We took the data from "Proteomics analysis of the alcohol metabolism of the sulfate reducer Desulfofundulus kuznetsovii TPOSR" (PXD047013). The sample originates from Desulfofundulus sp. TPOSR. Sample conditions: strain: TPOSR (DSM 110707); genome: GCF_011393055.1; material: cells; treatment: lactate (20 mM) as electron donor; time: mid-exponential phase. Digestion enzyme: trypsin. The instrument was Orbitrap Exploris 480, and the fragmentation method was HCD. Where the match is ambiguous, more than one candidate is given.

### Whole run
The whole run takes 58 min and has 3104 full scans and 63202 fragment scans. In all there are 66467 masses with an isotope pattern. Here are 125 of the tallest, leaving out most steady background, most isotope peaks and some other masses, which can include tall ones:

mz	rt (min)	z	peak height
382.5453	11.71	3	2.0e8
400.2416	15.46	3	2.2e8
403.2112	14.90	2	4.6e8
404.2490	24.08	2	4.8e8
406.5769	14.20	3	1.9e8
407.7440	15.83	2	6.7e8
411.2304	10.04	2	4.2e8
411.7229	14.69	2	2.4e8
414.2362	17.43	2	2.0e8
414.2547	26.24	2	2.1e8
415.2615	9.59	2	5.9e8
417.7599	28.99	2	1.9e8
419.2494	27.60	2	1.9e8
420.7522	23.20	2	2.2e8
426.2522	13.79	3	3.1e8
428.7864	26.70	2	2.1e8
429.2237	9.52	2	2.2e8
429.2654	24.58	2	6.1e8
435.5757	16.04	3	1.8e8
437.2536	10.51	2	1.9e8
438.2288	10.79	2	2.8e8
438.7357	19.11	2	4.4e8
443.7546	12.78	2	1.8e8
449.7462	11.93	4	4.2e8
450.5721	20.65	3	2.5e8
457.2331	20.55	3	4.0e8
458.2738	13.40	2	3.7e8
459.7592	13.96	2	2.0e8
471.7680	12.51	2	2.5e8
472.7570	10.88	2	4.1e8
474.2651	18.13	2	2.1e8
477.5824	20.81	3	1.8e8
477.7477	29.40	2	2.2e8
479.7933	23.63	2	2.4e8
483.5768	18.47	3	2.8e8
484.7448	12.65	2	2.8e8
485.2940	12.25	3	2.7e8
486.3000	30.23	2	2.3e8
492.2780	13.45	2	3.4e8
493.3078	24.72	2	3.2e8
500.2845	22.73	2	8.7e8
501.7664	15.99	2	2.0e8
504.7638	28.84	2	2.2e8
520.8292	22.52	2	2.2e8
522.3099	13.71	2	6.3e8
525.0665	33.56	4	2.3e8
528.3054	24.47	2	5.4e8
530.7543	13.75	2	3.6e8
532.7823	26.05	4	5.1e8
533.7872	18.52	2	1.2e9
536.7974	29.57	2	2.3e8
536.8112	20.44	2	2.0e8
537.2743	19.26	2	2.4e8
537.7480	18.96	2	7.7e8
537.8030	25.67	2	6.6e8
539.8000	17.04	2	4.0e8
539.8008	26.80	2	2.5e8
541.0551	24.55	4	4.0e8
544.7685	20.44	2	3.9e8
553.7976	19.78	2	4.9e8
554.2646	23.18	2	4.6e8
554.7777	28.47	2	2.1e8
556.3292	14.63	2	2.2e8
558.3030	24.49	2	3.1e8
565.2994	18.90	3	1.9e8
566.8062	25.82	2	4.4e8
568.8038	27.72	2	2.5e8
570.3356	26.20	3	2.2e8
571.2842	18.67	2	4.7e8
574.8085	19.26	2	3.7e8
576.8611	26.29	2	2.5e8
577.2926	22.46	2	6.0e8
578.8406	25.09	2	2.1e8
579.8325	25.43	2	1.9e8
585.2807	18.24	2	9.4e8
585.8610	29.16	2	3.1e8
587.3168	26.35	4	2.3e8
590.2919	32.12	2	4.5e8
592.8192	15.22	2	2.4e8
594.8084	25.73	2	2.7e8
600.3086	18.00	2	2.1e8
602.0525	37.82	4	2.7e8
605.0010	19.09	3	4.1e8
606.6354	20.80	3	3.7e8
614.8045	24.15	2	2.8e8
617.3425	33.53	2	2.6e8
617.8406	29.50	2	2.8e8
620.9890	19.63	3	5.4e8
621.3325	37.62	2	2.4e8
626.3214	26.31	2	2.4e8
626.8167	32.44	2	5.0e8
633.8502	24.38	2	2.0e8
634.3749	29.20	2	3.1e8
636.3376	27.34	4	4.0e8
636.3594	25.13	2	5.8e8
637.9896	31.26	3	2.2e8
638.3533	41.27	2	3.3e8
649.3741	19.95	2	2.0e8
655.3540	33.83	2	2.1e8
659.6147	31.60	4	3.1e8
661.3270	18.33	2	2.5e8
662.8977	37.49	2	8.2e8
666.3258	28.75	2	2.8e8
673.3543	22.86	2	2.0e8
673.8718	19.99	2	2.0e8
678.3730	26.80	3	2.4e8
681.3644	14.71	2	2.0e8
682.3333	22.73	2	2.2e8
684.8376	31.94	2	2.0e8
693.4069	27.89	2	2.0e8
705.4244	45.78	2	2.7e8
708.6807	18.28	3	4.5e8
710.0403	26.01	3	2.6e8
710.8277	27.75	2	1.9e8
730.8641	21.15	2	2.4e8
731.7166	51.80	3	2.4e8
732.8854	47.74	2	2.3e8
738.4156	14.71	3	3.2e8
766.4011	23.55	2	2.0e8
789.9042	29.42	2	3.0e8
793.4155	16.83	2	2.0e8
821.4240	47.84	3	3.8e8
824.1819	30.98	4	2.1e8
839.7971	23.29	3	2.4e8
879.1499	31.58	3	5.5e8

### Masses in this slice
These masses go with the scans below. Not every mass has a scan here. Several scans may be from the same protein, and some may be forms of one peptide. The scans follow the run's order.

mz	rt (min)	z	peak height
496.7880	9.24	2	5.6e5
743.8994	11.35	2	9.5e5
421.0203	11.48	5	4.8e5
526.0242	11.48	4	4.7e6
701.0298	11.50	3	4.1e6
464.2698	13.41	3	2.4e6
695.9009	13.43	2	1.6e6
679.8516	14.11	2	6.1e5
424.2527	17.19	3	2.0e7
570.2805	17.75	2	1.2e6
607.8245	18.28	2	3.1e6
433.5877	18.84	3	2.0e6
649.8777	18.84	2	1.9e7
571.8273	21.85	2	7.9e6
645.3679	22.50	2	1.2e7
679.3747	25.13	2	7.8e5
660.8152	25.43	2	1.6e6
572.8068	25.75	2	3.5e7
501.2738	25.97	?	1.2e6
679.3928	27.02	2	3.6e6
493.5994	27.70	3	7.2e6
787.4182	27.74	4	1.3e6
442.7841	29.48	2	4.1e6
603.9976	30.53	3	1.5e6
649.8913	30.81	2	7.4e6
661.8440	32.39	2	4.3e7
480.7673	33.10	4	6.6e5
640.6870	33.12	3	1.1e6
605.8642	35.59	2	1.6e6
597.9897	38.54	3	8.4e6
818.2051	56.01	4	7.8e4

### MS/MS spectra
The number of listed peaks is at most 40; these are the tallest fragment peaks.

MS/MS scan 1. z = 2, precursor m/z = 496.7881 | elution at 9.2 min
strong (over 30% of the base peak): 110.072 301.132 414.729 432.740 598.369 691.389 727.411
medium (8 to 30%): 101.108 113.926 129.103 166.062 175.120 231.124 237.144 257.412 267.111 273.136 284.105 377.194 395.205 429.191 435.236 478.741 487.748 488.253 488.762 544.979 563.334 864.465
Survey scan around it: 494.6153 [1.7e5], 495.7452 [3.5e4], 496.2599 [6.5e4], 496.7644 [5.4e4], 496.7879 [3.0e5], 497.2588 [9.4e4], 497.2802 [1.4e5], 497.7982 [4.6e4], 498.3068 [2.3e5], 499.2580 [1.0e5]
Proposed peptide: KHEPVGIGR
Estimated confidence: 99%
Source protein: Glutamate synthase (NADPH/NADH) small chain (SAMN02745219_02206, A0A1M6I5E3, Desulfofundulus thermosubterraneus)
Peak identities: 175.120 y1 | 598.369 y6 | 727.411 y7 | 864.465 y8 | 432.740 y8^2+ | 395.205 b3 | 377.194 b3-H2O | 101.108 a1 | 267.111 internal HE | 110.072 Imm-H

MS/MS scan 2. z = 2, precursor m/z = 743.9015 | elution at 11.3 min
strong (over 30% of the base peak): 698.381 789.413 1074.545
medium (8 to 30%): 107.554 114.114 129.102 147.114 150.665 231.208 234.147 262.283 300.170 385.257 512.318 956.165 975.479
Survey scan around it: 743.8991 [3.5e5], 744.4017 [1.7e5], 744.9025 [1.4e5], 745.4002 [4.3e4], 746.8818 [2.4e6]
Proposed peptide: KGNIVADPQTGATSK
Estimated confidence: 90%
Source protein: Glutamate synthase (NADPH/NADH) small chain (SAMN02745219_02206, A0A1M6I5E3, Desulfofundulus thermosubterraneus)
Peak identities: 147.114 y1 | 234.147 y2 | 789.413 y8 | 975.479 y10 | 1074.545 y11 | 300.170 b3 | 512.318 b5 | 698.381 b7 | 129.102 y1-H2O

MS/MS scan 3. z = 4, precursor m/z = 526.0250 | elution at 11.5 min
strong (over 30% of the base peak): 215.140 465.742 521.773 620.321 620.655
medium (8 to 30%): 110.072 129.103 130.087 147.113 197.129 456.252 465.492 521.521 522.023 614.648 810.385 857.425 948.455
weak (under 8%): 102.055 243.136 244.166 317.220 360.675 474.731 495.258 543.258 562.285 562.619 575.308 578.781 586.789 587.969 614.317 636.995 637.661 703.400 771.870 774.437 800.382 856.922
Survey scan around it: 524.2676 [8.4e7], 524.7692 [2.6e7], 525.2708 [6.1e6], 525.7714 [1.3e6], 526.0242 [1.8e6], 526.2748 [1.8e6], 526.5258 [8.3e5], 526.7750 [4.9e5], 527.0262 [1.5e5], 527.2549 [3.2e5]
Proposed peptide: ELPARHEEVEHAKEEGIK
Estimated confidence: 90%
Source protein: Glutamate synthase (NADPH/NADH) small chain (SAMN02745219_02206, A0A1M6I5E3, Desulfofundulus thermosubterraneus)
Peak identities: 147.113 y1 | 317.220 y3 | 575.308 y5 | 703.400 y6 | 774.437 y7 | 456.252 y8^2+ | 587.969 y15^3+ | 620.321 y16^3+ | 465.492 y16^4+ | 243.136 b2 | 129.103 y1-H2O | 130.087 y1-NH3 | 586.789 b10-H2O^2+ | 102.055 a1 | 215.140 a2 | 521.521 precursor-H2O^4+ | 521.773 precursor-NH3^4+ | 110.072 Imm-H | 465.742 y16^4+ isotope | 522.023 precursor-NH3^4+ isotope | 620.655 y16^3+ isotope

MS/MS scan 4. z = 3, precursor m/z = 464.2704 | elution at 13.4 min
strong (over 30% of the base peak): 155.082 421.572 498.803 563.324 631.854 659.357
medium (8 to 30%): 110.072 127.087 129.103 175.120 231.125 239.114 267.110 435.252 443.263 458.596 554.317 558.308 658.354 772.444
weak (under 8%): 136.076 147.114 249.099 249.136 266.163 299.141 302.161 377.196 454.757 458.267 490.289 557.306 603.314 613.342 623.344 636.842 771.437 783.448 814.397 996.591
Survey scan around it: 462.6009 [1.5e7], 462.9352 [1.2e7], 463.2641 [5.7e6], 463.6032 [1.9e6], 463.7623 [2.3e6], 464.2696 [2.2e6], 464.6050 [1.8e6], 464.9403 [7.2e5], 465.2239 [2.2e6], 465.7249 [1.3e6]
Relative to scan 1, the neutral mass is about 398.23 Da heavier. Recurring here: scan 1's y1. Moved by the same mass, divided by the ion's charge: that scan's y6 to 996.591 (y9 here), y8^2+ to 631.854 (y11^2+ here).
Proposed peptide: KHEPVGIGRLER
Estimated confidence: 90%
Source protein: Glutamate synthase (NADPH/NADH) small chain (SAMN02745219_02206, A0A1M6I5E3, Desulfofundulus thermosubterraneus)
Peak identities: 175.120 y1 | 996.591 y9 | 498.803 y9^2+ | 563.324 y10^2+ | 631.854 y11^2+ | 421.572 y11^3+ | 266.163 b2 | 613.342 y5-NH3 | 783.448 y7-NH3 | 490.289 y9-NH3^2+ | 554.317 y10-H2O^2+ | 623.344 y11-NH3^2+ | 249.136 b2-NH3 | 377.196 b3-H2O | 458.267 precursor-H2O^3+ | 458.596 precursor-NH3^3+ | 239.114 internal HE-CO | 249.099 internal HE-H2O | 267.110 internal HE | 110.072 Imm-H

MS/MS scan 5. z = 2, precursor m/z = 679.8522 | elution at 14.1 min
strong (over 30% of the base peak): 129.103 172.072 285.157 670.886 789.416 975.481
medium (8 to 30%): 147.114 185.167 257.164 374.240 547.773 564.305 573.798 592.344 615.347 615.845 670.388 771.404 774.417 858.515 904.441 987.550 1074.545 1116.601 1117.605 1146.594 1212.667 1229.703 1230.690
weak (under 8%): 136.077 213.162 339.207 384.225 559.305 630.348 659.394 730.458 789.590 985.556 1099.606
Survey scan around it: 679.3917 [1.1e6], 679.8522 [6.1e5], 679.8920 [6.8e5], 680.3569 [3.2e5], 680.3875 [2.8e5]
Relative to scan 2, this peptide measures about 128.10 Da lighter. Shared peaks include scan 2's y1, y8, y10 and y11. Shifted by that mass: scan 2's b3 to 172.072 (b2 here), b5 to 384.225 (b4 here).
Proposed peptide: GNIVADPQTGATSK
Estimated confidence: 99%
Source protein: Glutamate synthase (NADPH/NADH) small chain (SAMN02745219_02206, A0A1M6I5E3, Desulfofundulus thermosubterraneus)
Peak identities: 147.114 y1 | 564.305 y6 | 789.416 y8 | 904.441 y9 | 975.481 y10 | 1074.545 y11 | 172.072 b2 | 285.157 b3 | 384.225 b4 | 129.103 y1-H2O | 771.404 y8-H2O | 257.164 a3 | 185.167 internal IV-CO | 213.162 internal IV

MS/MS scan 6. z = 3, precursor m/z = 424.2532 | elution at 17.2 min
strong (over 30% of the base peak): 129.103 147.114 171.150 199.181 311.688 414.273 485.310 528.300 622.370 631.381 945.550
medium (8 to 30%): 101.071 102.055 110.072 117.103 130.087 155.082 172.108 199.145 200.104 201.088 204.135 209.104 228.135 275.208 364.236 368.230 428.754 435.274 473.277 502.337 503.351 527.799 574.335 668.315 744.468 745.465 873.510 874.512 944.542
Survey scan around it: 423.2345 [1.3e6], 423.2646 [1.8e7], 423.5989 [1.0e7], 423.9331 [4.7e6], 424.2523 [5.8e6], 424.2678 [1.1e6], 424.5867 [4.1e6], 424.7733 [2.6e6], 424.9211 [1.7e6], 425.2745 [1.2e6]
Proposed peptide: VVQAEIENLKK
Estimated confidence: 99%
Source protein: Glutamate synthase (NADPH/NADH) small chain (SAMN02745219_02206, A0A1M6I5E3, Desulfofundulus thermosubterraneus)
Peak identities: 147.114 y1 | 275.208 y2 | 502.337 y4 | 631.381 y5 | 744.468 y6 | 873.510 y7 | 944.542 y8 | 199.145 b2 | 129.103 y1-H2O | 130.087 y1-NH3 | 485.310 y4-NH3 | 527.799 y9-H2O^2+ | 171.150 a2 | 101.071 Imm-Q | 102.055 Imm-E

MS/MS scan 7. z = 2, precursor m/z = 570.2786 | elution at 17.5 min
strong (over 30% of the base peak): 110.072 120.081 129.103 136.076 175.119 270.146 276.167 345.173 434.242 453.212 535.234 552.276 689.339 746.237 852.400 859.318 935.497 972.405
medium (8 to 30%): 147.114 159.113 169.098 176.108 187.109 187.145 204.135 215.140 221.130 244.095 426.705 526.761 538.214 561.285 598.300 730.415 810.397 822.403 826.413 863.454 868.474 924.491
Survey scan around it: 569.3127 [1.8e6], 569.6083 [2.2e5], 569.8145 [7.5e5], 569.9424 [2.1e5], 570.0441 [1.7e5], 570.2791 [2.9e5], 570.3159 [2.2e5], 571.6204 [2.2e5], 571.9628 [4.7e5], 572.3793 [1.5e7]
Proposed peptide: SSLYHVYDR
Estimated confidence: 99%
Source protein: GntR family transcriptional regulator, transcriptional repressor for pyruvate dehydrogenase complex (SAMN02745219_00778, A0A1M6CW18, Desulfofundulus thermosubterraneus)
Peak identities: 175.119 y1 | 453.212 y3 | 552.276 y4 | 689.339 y5 | 345.173 y5^2+ | 852.400 y6 | 426.705 y6^2+ | 526.761 y8^2+ | 270.146 b3-H2O | 110.072 Imm-H | 136.076 Imm-Y

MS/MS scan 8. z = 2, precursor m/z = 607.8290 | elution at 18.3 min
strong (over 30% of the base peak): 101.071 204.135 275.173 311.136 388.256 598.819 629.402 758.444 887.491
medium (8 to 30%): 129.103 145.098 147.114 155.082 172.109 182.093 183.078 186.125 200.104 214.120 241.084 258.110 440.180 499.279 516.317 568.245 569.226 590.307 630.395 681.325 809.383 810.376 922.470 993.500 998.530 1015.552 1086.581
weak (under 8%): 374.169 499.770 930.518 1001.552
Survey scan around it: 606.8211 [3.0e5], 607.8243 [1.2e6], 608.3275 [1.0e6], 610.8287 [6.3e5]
Proposed peptide: QAQEELQLAGK
Estimated confidence: 90%
Source protein: Phosphoenolpyruvate-protein phosphotransferase (SAMN02745219_02478, A0A1M6J0X3, Desulfofundulus thermosubterraneus)
Peak identities: 147.114 y1 | 204.135 y2 | 275.173 y3 | 388.256 y4 | 516.317 y5 | 629.402 y6 | 758.444 y7 | 887.491 y8 | 1015.552 y9 | 1086.581 y10 | 200.104 b2 | 129.103 y1-H2O | 186.125 y2-H2O | 998.530 y9-NH3 | 182.093 b2-H2O | 183.078 b2-NH3 | 311.136 b3-NH3 | 440.180 b4-NH3 | 568.245 b5-H2O | 569.226 b5-NH3 | 681.325 b6-H2O | 809.383 b7-H2O | 922.470 b8-H2O | 993.500 b9-H2O | 101.071 a1 | 172.109 a2 | 598.819 precursor-H2O^2+ | 258.110 internal QE

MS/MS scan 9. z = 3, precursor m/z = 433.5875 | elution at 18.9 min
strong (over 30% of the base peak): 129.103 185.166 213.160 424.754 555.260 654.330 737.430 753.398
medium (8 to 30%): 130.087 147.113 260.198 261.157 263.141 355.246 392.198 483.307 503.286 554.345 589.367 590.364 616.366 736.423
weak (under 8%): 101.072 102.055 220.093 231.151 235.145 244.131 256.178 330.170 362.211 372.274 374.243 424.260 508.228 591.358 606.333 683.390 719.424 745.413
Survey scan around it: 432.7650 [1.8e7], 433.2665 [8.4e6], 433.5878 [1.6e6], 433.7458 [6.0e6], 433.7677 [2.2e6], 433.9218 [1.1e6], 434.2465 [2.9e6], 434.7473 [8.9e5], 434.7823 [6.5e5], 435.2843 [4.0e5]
Proposed peptide: RVVQAEIENLK
Estimated confidence: 99%
Source protein: Glutamate synthase (NADPH/NADH) small chain (SAMN02745219_02206, A0A1M6I5E3, Desulfofundulus thermosubterraneus)
Peak identities: 147.113 y1 | 260.198 y2 | 374.243 y3 | 503.286 y4 | 616.366 y5 | 745.413 y6 | 256.178 b2 | 355.246 b3 | 483.307 b4 | 554.345 b5 | 683.390 b6 | 129.103 y1-H2O | 130.087 y1-NH3 | 101.072 Imm-Q | 102.055 Imm-E

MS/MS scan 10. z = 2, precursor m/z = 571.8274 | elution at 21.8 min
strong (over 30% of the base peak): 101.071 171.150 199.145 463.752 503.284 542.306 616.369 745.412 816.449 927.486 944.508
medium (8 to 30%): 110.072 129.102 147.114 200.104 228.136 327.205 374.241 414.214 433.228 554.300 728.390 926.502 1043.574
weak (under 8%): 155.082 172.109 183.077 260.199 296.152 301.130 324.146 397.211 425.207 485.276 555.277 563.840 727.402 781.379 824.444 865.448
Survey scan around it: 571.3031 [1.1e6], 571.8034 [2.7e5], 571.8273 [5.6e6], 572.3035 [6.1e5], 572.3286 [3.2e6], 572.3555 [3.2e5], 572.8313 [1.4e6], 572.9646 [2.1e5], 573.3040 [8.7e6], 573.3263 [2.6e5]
Against scan 6, the neutral mass is about 128.10 Da lighter. The peaks in common include that scan's b2 and y1. Shifted by that mass: that scan's y4 to 374.241 (y3 here), y5 to 503.284 (y4 here), y6 to 616.369 (y5 here), y7 to 745.412 (y6 here), y8 to 816.449 (y7 here).
Proposed peptide: VVQAEIENLK
Estimated confidence: 99%
Source protein: Glutamate synthase (NADPH/NADH) small chain (SAMN02745219_02206, A0A1M6I5E3, Desulfofundulus thermosubterraneus)
Peak identities: 147.114 y1 | 260.199 y2 | 374.241 y3 | 503.284 y4 | 616.369 y5 | 745.412 y6 | 816.449 y7 | 944.508 y8 | 1043.574 y9 | 199.145 b2 | 327.205 b3 | 129.102 y1-H2O | 485.276 y4-H2O | 727.402 y6-H2O | 728.390 y6-NH3 | 926.502 y8-H2O | 927.486 y8-NH3 | 463.752 y8-H2O^2+ | 865.448 b8-H2O | 171.150 a2 | 172.109 internal QA-CO | 200.104 internal QA | 228.136 internal VQ | 101.071 Imm-Q

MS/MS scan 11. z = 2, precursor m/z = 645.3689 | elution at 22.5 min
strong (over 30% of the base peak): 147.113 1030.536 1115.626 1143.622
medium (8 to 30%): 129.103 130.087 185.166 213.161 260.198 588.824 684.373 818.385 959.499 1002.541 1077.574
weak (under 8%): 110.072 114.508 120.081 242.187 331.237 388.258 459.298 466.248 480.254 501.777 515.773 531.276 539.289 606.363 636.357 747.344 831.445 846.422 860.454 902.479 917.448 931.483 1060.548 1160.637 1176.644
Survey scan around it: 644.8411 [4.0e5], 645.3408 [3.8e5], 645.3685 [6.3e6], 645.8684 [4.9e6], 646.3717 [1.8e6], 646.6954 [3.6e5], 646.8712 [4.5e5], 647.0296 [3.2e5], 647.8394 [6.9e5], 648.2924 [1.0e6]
Proposed peptide: LVAERDFAGAIK
Estimated confidence: 99%
Source protein: Glutamate synthase (NADPH/NADH) small chain (SAMN02745219_02206, A0A1M6I5E3, Desulfofundulus thermosubterraneus)
Peak identities: 147.113 y1 | 260.198 y2 | 331.237 y3 | 388.258 y4 | 459.298 y5 | 606.363 y6 | 1077.574 y10 | 539.289 y10^2+ | 1176.644 y11 | 588.824 y11^2+ | 213.161 b2 | 684.373 b6 | 831.445 b7 | 902.479 b8 | 959.499 b9 | 480.254 b9^2+ | 1030.536 b10 | 515.773 b10^2+ | 1143.622 b11 | 129.103 y1-H2O | 130.087 y1-NH3 | 242.187 y2-H2O | 1060.548 y10-NH3 | 185.166 a2 | 1002.541 a10 | 1115.626 a11 | 636.357 precursor-H2O^2+ | 120.081 Imm-F

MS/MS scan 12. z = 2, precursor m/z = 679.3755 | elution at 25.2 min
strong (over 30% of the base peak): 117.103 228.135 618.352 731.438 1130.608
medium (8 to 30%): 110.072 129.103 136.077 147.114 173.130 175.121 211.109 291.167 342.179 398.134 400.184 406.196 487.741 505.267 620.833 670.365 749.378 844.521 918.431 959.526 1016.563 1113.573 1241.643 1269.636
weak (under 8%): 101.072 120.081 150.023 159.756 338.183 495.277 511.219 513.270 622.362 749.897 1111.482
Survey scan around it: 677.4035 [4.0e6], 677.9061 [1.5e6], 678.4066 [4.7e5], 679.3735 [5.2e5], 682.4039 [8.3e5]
Proposed peptide: VQNGDLIIVDGSK
Estimated confidence: 99%
Source protein: Phosphoenolpyruvate-protein phosphotransferase (SAMN02745219_02478, A0A1M6J0X3, Desulfofundulus thermosubterraneus)
Peak identities: 147.114 y1 | 291.167 y3 | 406.196 y4 | 505.267 y5 | 618.352 y6 | 731.438 y7 | 844.521 y8 | 1016.563 y10 | 1130.608 y11 | 228.135 b2 | 342.179 b3 | 129.103 y1-H2O | 1113.573 y11-NH3 | 1241.643 y12-NH3 | 620.833 y12-H2O^2+ | 211.109 b2-NH3 | 670.365 precursor-H2O^2+ | 400.184 internal NGDL | 101.072 Imm-Q

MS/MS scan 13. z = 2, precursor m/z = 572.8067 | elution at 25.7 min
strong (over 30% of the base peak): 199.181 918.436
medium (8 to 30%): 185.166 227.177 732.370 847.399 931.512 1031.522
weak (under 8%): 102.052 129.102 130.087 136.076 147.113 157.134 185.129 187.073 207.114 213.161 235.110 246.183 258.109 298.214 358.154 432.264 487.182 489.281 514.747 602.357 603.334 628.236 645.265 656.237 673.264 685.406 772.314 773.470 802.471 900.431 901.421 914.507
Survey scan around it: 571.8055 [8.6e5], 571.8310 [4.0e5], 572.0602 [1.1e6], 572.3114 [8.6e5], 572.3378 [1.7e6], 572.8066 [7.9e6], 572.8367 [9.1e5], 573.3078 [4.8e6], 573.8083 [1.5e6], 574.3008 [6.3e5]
Proposed peptide: ILADENGWVK
Estimated confidence: 99%
Source protein: Glutamate synthase (NADPH/NADH) small chain (SAMN02745219_02206, A0A1M6I5E3, Desulfofundulus thermosubterraneus)
Peak identities: 147.113 y1 | 246.183 y2 | 432.264 y3 | 489.281 y4 | 603.334 y5 | 732.370 y6 | 847.399 y7 | 918.436 y8 | 1031.522 y9 | 227.177 b2 | 298.214 b3 | 129.102 y1-H2O | 130.087 y1-NH3 | 900.431 y8-H2O | 199.181 a2 | 157.134 internal LA-CO | 185.129 internal LA | 187.073 internal AD | 358.154 internal NGW

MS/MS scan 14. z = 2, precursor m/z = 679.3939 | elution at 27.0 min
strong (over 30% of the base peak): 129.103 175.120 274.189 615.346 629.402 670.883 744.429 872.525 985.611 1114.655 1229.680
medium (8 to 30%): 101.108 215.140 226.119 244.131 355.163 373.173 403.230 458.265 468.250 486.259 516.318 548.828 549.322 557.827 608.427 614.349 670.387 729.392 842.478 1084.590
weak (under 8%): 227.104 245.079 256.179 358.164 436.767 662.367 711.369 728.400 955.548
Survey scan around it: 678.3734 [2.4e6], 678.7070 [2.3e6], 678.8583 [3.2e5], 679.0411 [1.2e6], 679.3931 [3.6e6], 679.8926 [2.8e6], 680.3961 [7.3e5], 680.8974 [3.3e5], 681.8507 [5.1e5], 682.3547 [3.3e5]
Proposed peptide: KDEVKELLEVR
Estimated confidence: 99%
Source protein: GntR family transcriptional regulator, transcriptional repressor for pyruvate dehydrogenase complex (SAMN02745219_00778, A0A1M6CW18, Desulfofundulus thermosubterraneus)
Peak identities: 175.120 y1 | 274.189 y2 | 403.230 y3 | 516.318 y4 | 629.402 y5 | 985.611 y8 | 1114.655 y9 | 557.827 y9^2+ | 1229.680 y10 | 615.346 y10^2+ | 244.131 b2 | 373.173 b3 | 729.392 b6 | 842.478 b7 | 955.548 b8 | 1084.590 b9 | 256.179 y2-H2O | 548.828 y9-H2O^2+ | 549.322 y9-NH3^2+ | 226.119 b2-H2O | 227.104 b2-NH3 | 355.163 b3-H2O | 711.369 b6-H2O | 101.108 a1 | 670.387 precursor-H2O^2+ | 670.883 precursor-NH3^2+ | 245.079 internal DE | 486.259 internal EVKE

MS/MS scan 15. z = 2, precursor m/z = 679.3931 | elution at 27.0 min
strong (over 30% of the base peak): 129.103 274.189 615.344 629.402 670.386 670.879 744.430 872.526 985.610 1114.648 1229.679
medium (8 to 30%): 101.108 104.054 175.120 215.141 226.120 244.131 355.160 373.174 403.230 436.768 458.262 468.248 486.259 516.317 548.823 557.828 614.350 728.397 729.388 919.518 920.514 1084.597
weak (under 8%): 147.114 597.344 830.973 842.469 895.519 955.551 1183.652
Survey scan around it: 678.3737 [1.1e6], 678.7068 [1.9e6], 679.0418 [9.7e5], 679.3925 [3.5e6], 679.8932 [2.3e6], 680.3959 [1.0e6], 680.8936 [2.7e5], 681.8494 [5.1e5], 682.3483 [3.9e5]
The same precursor as scan 14 and at about the same time. The peaks in common include that scan's y3, y4, y5, y8, y9, y9^2+, y10 and y10^2+.
Proposed peptide: KDEVKELLEVR
Estimated confidence: 99%
Source protein: GntR family transcriptional regulator, transcriptional repressor for pyruvate dehydrogenase complex (SAMN02745219_00778, A0A1M6CW18, Desulfofundulus thermosubterraneus)
Peak identities: 175.120 y1 | 274.189 y2 | 403.230 y3 | 516.317 y4 | 629.402 y5 | 985.610 y8 | 1114.648 y9 | 557.828 y9^2+ | 1229.679 y10 | 615.344 y10^2+ | 244.131 b2 | 373.174 b3 | 729.388 b6 | 842.469 b7 | 955.551 b8 | 1084.597 b9 | 548.823 y9-H2O^2+ | 226.120 b2-H2O | 355.160 b3-H2O | 101.108 a1 | 670.386 precursor-H2O^2+ | 670.879 precursor-NH3^2+ | 486.259 internal EVKE

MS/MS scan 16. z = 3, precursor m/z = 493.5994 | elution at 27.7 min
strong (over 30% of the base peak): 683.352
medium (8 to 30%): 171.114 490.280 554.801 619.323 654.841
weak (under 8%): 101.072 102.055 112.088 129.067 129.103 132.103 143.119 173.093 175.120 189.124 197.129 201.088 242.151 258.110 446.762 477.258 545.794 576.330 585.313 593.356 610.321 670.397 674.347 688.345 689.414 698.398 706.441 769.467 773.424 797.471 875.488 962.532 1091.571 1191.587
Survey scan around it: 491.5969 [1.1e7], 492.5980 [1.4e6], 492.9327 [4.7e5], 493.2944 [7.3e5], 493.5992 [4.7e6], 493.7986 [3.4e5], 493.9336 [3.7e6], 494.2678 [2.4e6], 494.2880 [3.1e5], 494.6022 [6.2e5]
Proposed peptide: LGAEESWIVYRR
Estimated confidence: 99%
Source protein: Glutamate synthase (NADPH/NADH) small chain (SAMN02745219_02206, A0A1M6I5E3, Desulfofundulus thermosubterraneus)
Peak identities: 175.120 y1 | 593.356 y4 | 706.441 y5 | 446.762 y6^2+ | 490.280 y7^2+ | 554.801 y8^2+ | 619.323 y9^2+ | 654.841 y10^2+ | 683.352 y11^2+ | 171.114 b2 | 242.151 b3 | 477.258 y3-NH3 | 576.330 y4-NH3 | 689.414 y5-NH3 | 875.488 y6-NH3 | 962.532 y7-NH3 | 1091.571 y8-NH3 | 545.794 y8-H2O^2+ | 610.321 y9-H2O^2+ | 674.347 y11-H2O^2+ | 143.119 a2 | 101.072 internal GA-CO | 129.067 internal GA | 173.093 internal AE-CO | 201.088 internal AE | 258.110 internal GAE | 102.055 Imm-E | 112.088 Imm-R-NH3

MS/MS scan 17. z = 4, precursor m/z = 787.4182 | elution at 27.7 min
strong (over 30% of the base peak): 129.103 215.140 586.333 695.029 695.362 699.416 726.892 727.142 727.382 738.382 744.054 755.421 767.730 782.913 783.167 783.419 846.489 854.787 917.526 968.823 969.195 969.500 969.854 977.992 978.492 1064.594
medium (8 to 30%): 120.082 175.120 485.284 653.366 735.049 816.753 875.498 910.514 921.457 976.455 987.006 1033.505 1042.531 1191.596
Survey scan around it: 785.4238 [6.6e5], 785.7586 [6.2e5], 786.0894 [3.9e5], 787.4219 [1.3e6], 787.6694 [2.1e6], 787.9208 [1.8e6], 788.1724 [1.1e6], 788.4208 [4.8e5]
Proposed peptide: ELPARHEEVEHAKEEGIKFAFLTNPVR
Estimated confidence: 90%
Source protein: Glutamate synthase (NADPH/NADH) small chain (SAMN02745219_02206, A0A1M6I5E3, Desulfofundulus thermosubterraneus)
Peak identities: 175.120 y1 | 485.284 y4 | 586.333 y5 | 699.416 y6 | 846.489 y7 | 917.526 y8 | 1064.594 y9 | 910.514 y16^2+ | 726.892 y25^4+ | 921.457 b16^2+ | 977.992 b17^2+ | 695.029 b18^3+ | 744.054 b19^3+ | 767.730 b20^3+ | 816.753 b21^3+ | 215.140 a2 | 782.913 precursor-H2O^4+ | 783.167 precursor-NH3^4+ | 120.082 Imm-F | 695.362 b18^3+ isotope | 727.142 y25^4+ isotope | 783.419 precursor-NH3^4+ isotope | 978.492 b17^2+ isotope

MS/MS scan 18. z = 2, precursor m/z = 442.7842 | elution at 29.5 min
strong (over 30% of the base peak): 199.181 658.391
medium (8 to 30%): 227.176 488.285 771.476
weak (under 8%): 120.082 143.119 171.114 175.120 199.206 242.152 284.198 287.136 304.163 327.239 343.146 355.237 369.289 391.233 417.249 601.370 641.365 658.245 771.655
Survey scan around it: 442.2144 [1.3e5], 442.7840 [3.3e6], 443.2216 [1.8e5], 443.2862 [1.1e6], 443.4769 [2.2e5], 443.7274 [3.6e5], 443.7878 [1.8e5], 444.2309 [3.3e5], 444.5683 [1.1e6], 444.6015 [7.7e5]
Proposed peptide: ILGLAIER
Estimated confidence: 99%
Source protein: Phosphoenolpyruvate-protein phosphotransferase (SAMN02745219_02478, A0A1M6J0X3, Desulfofundulus thermosubterraneus)
Peak identities: 175.120 y1 | 304.163 y2 | 417.249 y3 | 488.285 y4 | 601.370 y5 | 658.391 y6 | 771.476 y7 | 227.176 b2 | 284.198 b3 | 287.136 y2-NH3 | 641.365 y6-NH3 | 199.181 a2 | 143.119 internal LG-CO | 171.114 internal LG | 242.152 internal GLA | 355.237 internal LGLA

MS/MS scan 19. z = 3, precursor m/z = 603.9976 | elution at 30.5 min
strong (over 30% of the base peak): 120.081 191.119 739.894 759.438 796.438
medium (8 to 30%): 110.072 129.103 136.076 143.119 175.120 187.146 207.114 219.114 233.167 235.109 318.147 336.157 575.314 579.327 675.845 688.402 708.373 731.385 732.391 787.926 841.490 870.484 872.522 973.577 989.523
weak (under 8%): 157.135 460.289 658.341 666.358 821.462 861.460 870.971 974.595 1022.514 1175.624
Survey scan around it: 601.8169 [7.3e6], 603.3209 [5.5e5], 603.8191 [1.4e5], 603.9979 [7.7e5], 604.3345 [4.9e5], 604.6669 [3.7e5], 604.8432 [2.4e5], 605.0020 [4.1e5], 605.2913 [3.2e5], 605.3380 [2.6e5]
Proposed peptide: AFIFRPEQLEFERK
Estimated confidence: 99%
Source protein: Phosphoenolpyruvate-protein phosphotransferase (SAMN02745219_02478, A0A1M6J0X3, Desulfofundulus thermosubterraneus)
Peak identities: 579.327 y4 | 708.373 y5 | 821.462 y6 | 1175.624 y9 | 666.358 y10^2+ | 739.894 y11^2+ | 796.438 y12^2+ | 219.114 b2 | 861.460 b7 | 989.523 b8 | 129.103 y1-H2O | 731.385 y11-NH3^2+ | 787.926 y12-NH3^2+ | 191.119 a2 | 120.081 Imm-F
Probably co-isolated: YATIAIDIATR (2+), giving 175.120 y1 | 235.109 b2 | 336.157 b3 | 460.289 y4 | 575.314 y5 | 688.402 y6 | 759.438 y7 | 872.522 y8 | 973.577 y9

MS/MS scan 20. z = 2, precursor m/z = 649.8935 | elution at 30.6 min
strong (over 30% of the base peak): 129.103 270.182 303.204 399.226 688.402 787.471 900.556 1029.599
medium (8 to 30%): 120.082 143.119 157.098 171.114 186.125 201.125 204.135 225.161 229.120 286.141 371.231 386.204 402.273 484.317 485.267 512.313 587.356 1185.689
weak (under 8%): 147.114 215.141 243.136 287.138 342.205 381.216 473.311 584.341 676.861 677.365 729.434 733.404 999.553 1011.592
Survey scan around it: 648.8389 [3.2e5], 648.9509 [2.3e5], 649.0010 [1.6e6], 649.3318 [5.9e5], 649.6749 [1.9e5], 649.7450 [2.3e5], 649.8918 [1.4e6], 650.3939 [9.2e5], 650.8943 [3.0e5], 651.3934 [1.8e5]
Proposed peptide: LGVEIVTNAVVGK
Estimated confidence: 99%
Source protein: Glutamate synthase (NADPH/NADH) small chain (SAMN02745219_02206, A0A1M6I5E3, Desulfofundulus thermosubterraneus)
Peak identities: 147.114 y1 | 204.135 y2 | 303.204 y3 | 402.273 y4 | 473.311 y5 | 587.356 y6 | 688.402 y7 | 787.471 y8 | 900.556 y9 | 1029.599 y10 | 1185.689 y12 | 171.114 b2 | 270.182 b3 | 399.226 b4 | 512.313 b5 | 129.103 y1-H2O | 186.125 y2-H2O | 1011.592 y10-H2O | 584.341 y12-H2O^2+ | 381.216 b4-H2O | 143.119 a2 | 371.231 a4 | 484.317 a5 | 157.098 internal GV | 201.125 internal VT | 215.141 internal EI-CO | 229.120 internal VE | 243.136 internal EI | 286.141 internal GVE | 287.138 internal TNA | 342.205 internal VEI | 386.204 internal VTNA

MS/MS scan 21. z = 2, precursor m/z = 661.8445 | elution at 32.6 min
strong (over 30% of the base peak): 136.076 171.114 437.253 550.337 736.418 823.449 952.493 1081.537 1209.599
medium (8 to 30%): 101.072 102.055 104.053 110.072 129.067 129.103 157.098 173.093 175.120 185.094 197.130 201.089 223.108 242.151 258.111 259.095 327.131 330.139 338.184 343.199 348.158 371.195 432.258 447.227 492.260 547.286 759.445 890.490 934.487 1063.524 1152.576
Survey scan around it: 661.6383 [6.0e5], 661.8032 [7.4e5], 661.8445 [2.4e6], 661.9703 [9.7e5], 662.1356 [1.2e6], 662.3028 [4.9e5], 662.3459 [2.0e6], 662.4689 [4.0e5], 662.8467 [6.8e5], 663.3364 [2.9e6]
Compared with scan 16, the neutral mass is about 156.10 Da lighter. Shared peaks include that scan's b2, b3 and y1. Shifted by that mass: that scan's y4 to 437.253 (y3 here), y5 to 550.337 (y4 here).
Proposed peptide: LGAEESWIVYR
Estimated confidence: 99%
Source protein: Glutamate synthase (NADPH/NADH) small chain (SAMN02745219_02206, A0A1M6I5E3, Desulfofundulus thermosubterraneus)
Peak identities: 175.120 y1 | 338.184 y2 | 437.253 y3 | 550.337 y4 | 736.418 y5 | 823.449 y6 | 952.493 y7 | 1081.537 y8 | 1152.576 y9 | 1209.599 y10 | 171.114 b2 | 242.151 b3 | 371.195 b4 | 934.487 y7-H2O | 1063.524 y8-H2O | 343.199 a4 | 101.072 internal GA-CO | 129.067 internal GA | 173.093 internal AE-CO | 201.089 internal AE | 258.111 internal GAE | 259.095 internal EE | 102.055 Imm-E | 136.076 Imm-Y

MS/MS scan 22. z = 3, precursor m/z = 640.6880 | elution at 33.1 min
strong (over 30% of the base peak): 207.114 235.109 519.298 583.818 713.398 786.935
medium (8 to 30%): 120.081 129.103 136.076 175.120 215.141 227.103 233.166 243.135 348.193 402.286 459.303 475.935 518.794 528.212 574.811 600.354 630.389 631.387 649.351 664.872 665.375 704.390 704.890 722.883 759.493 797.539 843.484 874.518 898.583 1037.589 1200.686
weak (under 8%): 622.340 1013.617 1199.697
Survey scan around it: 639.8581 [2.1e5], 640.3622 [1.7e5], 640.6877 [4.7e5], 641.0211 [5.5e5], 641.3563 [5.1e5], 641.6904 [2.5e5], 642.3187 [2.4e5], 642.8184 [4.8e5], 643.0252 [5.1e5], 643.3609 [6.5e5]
Proposed peptide: AYLFPEWDTPIKVGRK
Estimated confidence: 99%
Source protein: Glutamate synthase (NADPH/NADH) small chain (SAMN02745219_02206, A0A1M6I5E3, Desulfofundulus thermosubterraneus)
Peak identities: 459.303 y4 | 797.539 y7 | 898.583 y8 | 1013.617 y9 | 1199.697 y10 | 600.354 y10^2+ | 664.872 y11^2+ | 713.398 y12^2+ | 786.935 y13^2+ | 843.484 y14^2+ | 235.109 b2 | 348.193 b3 | 129.103 y1-H2O | 704.390 y12-H2O^2+ | 704.890 y12-NH3^2+ | 207.114 a2 | 227.103 internal PE | 528.212 internal PEWD | 120.081 Imm-F | 136.076 Imm-Y | 665.375 y11^2+ isotope

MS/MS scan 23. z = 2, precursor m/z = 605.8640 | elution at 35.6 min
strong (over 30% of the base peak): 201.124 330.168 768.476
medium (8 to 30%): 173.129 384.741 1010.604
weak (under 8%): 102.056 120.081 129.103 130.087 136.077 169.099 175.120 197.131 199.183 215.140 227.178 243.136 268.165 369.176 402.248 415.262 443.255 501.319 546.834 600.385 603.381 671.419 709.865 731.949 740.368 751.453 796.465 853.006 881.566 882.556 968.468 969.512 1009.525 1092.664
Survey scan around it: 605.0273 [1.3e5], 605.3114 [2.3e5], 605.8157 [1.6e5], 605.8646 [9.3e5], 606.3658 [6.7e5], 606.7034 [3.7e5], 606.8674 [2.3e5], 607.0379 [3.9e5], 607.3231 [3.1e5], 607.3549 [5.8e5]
Proposed peptide: SLEIPAVVGLGR
Estimated confidence: 99%
Source protein: Phosphoenolpyruvate-protein phosphotransferase (SAMN02745219_02478, A0A1M6J0X3, Desulfofundulus thermosubterraneus)
Peak identities: 175.120 y1 | 402.248 y4 | 501.319 y5 | 600.385 y6 | 671.419 y7 | 768.476 y8 | 384.741 y8^2+ | 881.566 y9 | 1010.604 y10 | 201.124 b2 | 330.168 b3 | 443.255 b4 | 751.453 y8-NH3 | 173.129 a2 | 169.099 internal PA | 215.140 internal LE-CO | 243.136 internal LE | 268.165 internal PAV | 102.056 Imm-E

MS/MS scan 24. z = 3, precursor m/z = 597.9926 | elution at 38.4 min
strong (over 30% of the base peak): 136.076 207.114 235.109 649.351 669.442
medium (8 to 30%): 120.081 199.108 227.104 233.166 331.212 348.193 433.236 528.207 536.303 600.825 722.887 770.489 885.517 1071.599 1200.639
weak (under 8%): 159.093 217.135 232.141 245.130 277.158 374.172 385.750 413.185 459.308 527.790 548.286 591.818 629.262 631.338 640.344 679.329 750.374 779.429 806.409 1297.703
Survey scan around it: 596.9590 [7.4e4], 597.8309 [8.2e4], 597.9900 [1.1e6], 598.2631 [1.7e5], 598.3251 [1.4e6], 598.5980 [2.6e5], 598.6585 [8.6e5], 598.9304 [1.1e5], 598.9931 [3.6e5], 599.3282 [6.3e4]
Relative to scan 22, the neutral mass is about 128.09 Da lighter. Recurring here: that scan's b2 and b3. Moved by the same mass: scan 22's y4 to 331.212 (y3 here), y7 to 669.442 (y6 here), y8 to 770.489 (y7 here), y9 to 885.517 (y8 here), y10 to 1071.599 (y9 here).
Proposed peptide: AYLFPEWDTPIKVGR
Estimated confidence: 90%
Source protein: Glutamate synthase (NADPH/NADH) small chain (SAMN02745219_02206, A0A1M6I5E3, Desulfofundulus thermosubterraneus)
Peak identities: 232.141 y2 | 331.212 y3 | 459.308 y4 | 669.442 y6 | 770.489 y7 | 385.750 y7^2+ | 885.517 y8 | 1071.599 y9 | 536.303 y9^2+ | 1200.639 y10 | 600.825 y10^2+ | 1297.703 y11 | 649.351 y11^2+ | 722.887 y12^2+ | 779.429 y13^2+ | 235.109 b2 | 348.193 b3 | 527.790 y9-NH3^2+ | 591.818 y10-H2O^2+ | 640.344 y11-H2O^2+ | 207.114 a2 | 199.108 internal TP | 217.135 internal FP-CO | 227.104 internal PE | 245.130 internal FP | 277.158 internal YL | 374.172 internal FPE | 413.185 internal PEW | 528.207 internal PEWD | 629.262 internal PEWDT | 120.081 Imm-F | 136.076 Imm-Y | 159.093 Imm-W

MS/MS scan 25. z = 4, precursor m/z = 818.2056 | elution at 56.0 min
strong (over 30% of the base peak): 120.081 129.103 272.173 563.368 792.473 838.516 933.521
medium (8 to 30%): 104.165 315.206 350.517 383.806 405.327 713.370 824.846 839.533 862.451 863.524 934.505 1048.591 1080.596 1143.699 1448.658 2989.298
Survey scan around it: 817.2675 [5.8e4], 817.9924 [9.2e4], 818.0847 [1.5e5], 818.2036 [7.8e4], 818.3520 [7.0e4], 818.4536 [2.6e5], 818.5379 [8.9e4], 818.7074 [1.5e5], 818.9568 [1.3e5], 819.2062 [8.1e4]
Proposed peptide: RPVPIPGSEFVMDVDTVVVAIGQAPNPLVPR
Estimated confidence: 90%
Source protein: Glutamate synthase (NADPH/NADH) small chain (SAMN02745219_02206, A0A1M6I5E3, Desulfofundulus thermosubterraneus)
Peak identities: 272.173 y2 | 792.473 y7 | 863.524 y8 | 1048.591 y10 | 563.368 b5 | 933.521 b9 | 1080.596 b10 | 713.370 b13^2+ | 120.081 Imm-F

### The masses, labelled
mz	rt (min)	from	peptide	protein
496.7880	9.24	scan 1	KHEPVGIGR	Glutamate synthase (NADPH/NADH) small chain (A0A1M6I5E3)
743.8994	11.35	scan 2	KGNIVADPQTGATSK	Glutamate synthase (NADPH/NADH) small chain (A0A1M6I5E3)
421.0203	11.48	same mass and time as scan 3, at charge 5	ELPARHEEVEHAKEEGIK	Glutamate synthase (NADPH/NADH) small chain (A0A1M6I5E3)
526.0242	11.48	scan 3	ELPARHEEVEHAKEEGIK	Glutamate synthase (NADPH/NADH) small chain (A0A1M6I5E3)
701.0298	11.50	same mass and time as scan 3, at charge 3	ELPARHEEVEHAKEEGIK	Glutamate synthase (NADPH/NADH) small chain (A0A1M6I5E3)
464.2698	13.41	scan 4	KHEPVGIGRLER	Glutamate synthase (NADPH/NADH) small chain (A0A1M6I5E3)
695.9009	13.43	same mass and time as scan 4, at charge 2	KHEPVGIGRLER	Glutamate synthase (NADPH/NADH) small chain (A0A1M6I5E3)
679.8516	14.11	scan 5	GNIVADPQTGATSK	Glutamate synthase (NADPH/NADH) small chain (A0A1M6I5E3)
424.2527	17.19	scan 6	VVQAEIENLKK	Glutamate synthase (NADPH/NADH) small chain (A0A1M6I5E3)
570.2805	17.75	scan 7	SSLYHVYDR	GntR family transcriptional regulator, transcriptional repressor for pyruvate dehydrogenase complex (A0A1M6CW18)
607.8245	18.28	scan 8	QAQEELQLAGK	Phosphoenolpyruvate-protein phosphotransferase (A0A1M6J0X3)
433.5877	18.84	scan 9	RVVQAEIENLK	Glutamate synthase (NADPH/NADH) small chain (A0A1M6I5E3)
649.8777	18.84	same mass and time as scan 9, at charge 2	RVVQAEIENLK	Glutamate synthase (NADPH/NADH) small chain (A0A1M6I5E3)
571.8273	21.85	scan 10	VVQAEIENLK	Glutamate synthase (NADPH/NADH) small chain (A0A1M6I5E3)
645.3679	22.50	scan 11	LVAERDFAGAIK	Glutamate synthase (NADPH/NADH) small chain (A0A1M6I5E3)
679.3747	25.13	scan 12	VQNGDLIIVDGSK	Phosphoenolpyruvate-protein phosphotransferase (A0A1M6J0X3)
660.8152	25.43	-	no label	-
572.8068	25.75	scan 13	ILADENGWVK	Glutamate synthase (NADPH/NADH) small chain (A0A1M6I5E3)
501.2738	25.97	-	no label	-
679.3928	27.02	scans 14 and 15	KDEVKELLEVR	GntR family transcriptional regulator, transcriptional repressor for pyruvate dehydrogenase complex (A0A1M6CW18)
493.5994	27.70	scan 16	LGAEESWIVYRR	Glutamate synthase (NADPH/NADH) small chain (A0A1M6I5E3)
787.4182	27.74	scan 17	ELPARHEEVEHAKEEGIKFAFLTNPVR	Glutamate synthase (NADPH/NADH) small chain (A0A1M6I5E3)
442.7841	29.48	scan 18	ILGLAIER	Phosphoenolpyruvate-protein phosphotransferase (A0A1M6J0X3)
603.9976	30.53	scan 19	AFIFRPEQLEFERK	Phosphoenolpyruvate-protein phosphotransferase (A0A1M6J0X3)
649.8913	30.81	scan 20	LGVEIVTNAVVGK	Glutamate synthase (NADPH/NADH) small chain (A0A1M6I5E3)
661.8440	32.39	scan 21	LGAEESWIVYR	Glutamate synthase (NADPH/NADH) small chain (A0A1M6I5E3)
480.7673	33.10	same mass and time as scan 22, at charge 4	AYLFPEWDTPIKVGRK	Glutamate synthase (NADPH/NADH) small chain (A0A1M6I5E3)
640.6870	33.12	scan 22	AYLFPEWDTPIKVGRK	Glutamate synthase (NADPH/NADH) small chain (A0A1M6I5E3)
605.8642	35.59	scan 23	SLEIPAVVGLGR	Phosphoenolpyruvate-protein phosphotransferase (A0A1M6J0X3)
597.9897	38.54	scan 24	AYLFPEWDTPIKVGR	Glutamate synthase (NADPH/NADH) small chain (A0A1M6I5E3)
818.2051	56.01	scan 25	RPVPIPGSEFVMDVDTVVVAIGQAPNPLVPR	Glutamate synthase (NADPH/NADH) small chain (A0A1M6I5E3)

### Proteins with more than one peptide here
- Scans 1, 2, 3, 4, 5, 6, 9, 10, 11, 13, 16, 17, 20, 21, 22, 24 and 25: 17 peptides of Glutamate synthase (NADPH/NADH) small chain (SAMN02745219_02206, A0A1M6I5E3, Desulfofundulus thermosubterraneus). These scans cover residues 69-80, 111-122, 194-218, 271-286, 306-317, 321-357, 376-406 and 416-430 of its 469 residues.
- Scans 7, 14 and 15: 2 peptides of GntR family transcriptional regulator, transcriptional repressor for pyruvate dehydrogenase complex (SAMN02745219_00778, A0A1M6CW18, Desulfofundulus thermosubterraneus). These scans cover residues 95-105 and 174-182 of its 231 residues.
- Scans 8, 12, 18, 19 and 23: 5 peptides of Phosphoenolpyruvate-protein phosphotransferase (SAMN02745219_02478, A0A1M6J0X3, Desulfofundulus thermosubterraneus). These scans cover residues 16-29, 175-182, 195-206, 211-223 and 407-417 of its 575 residues.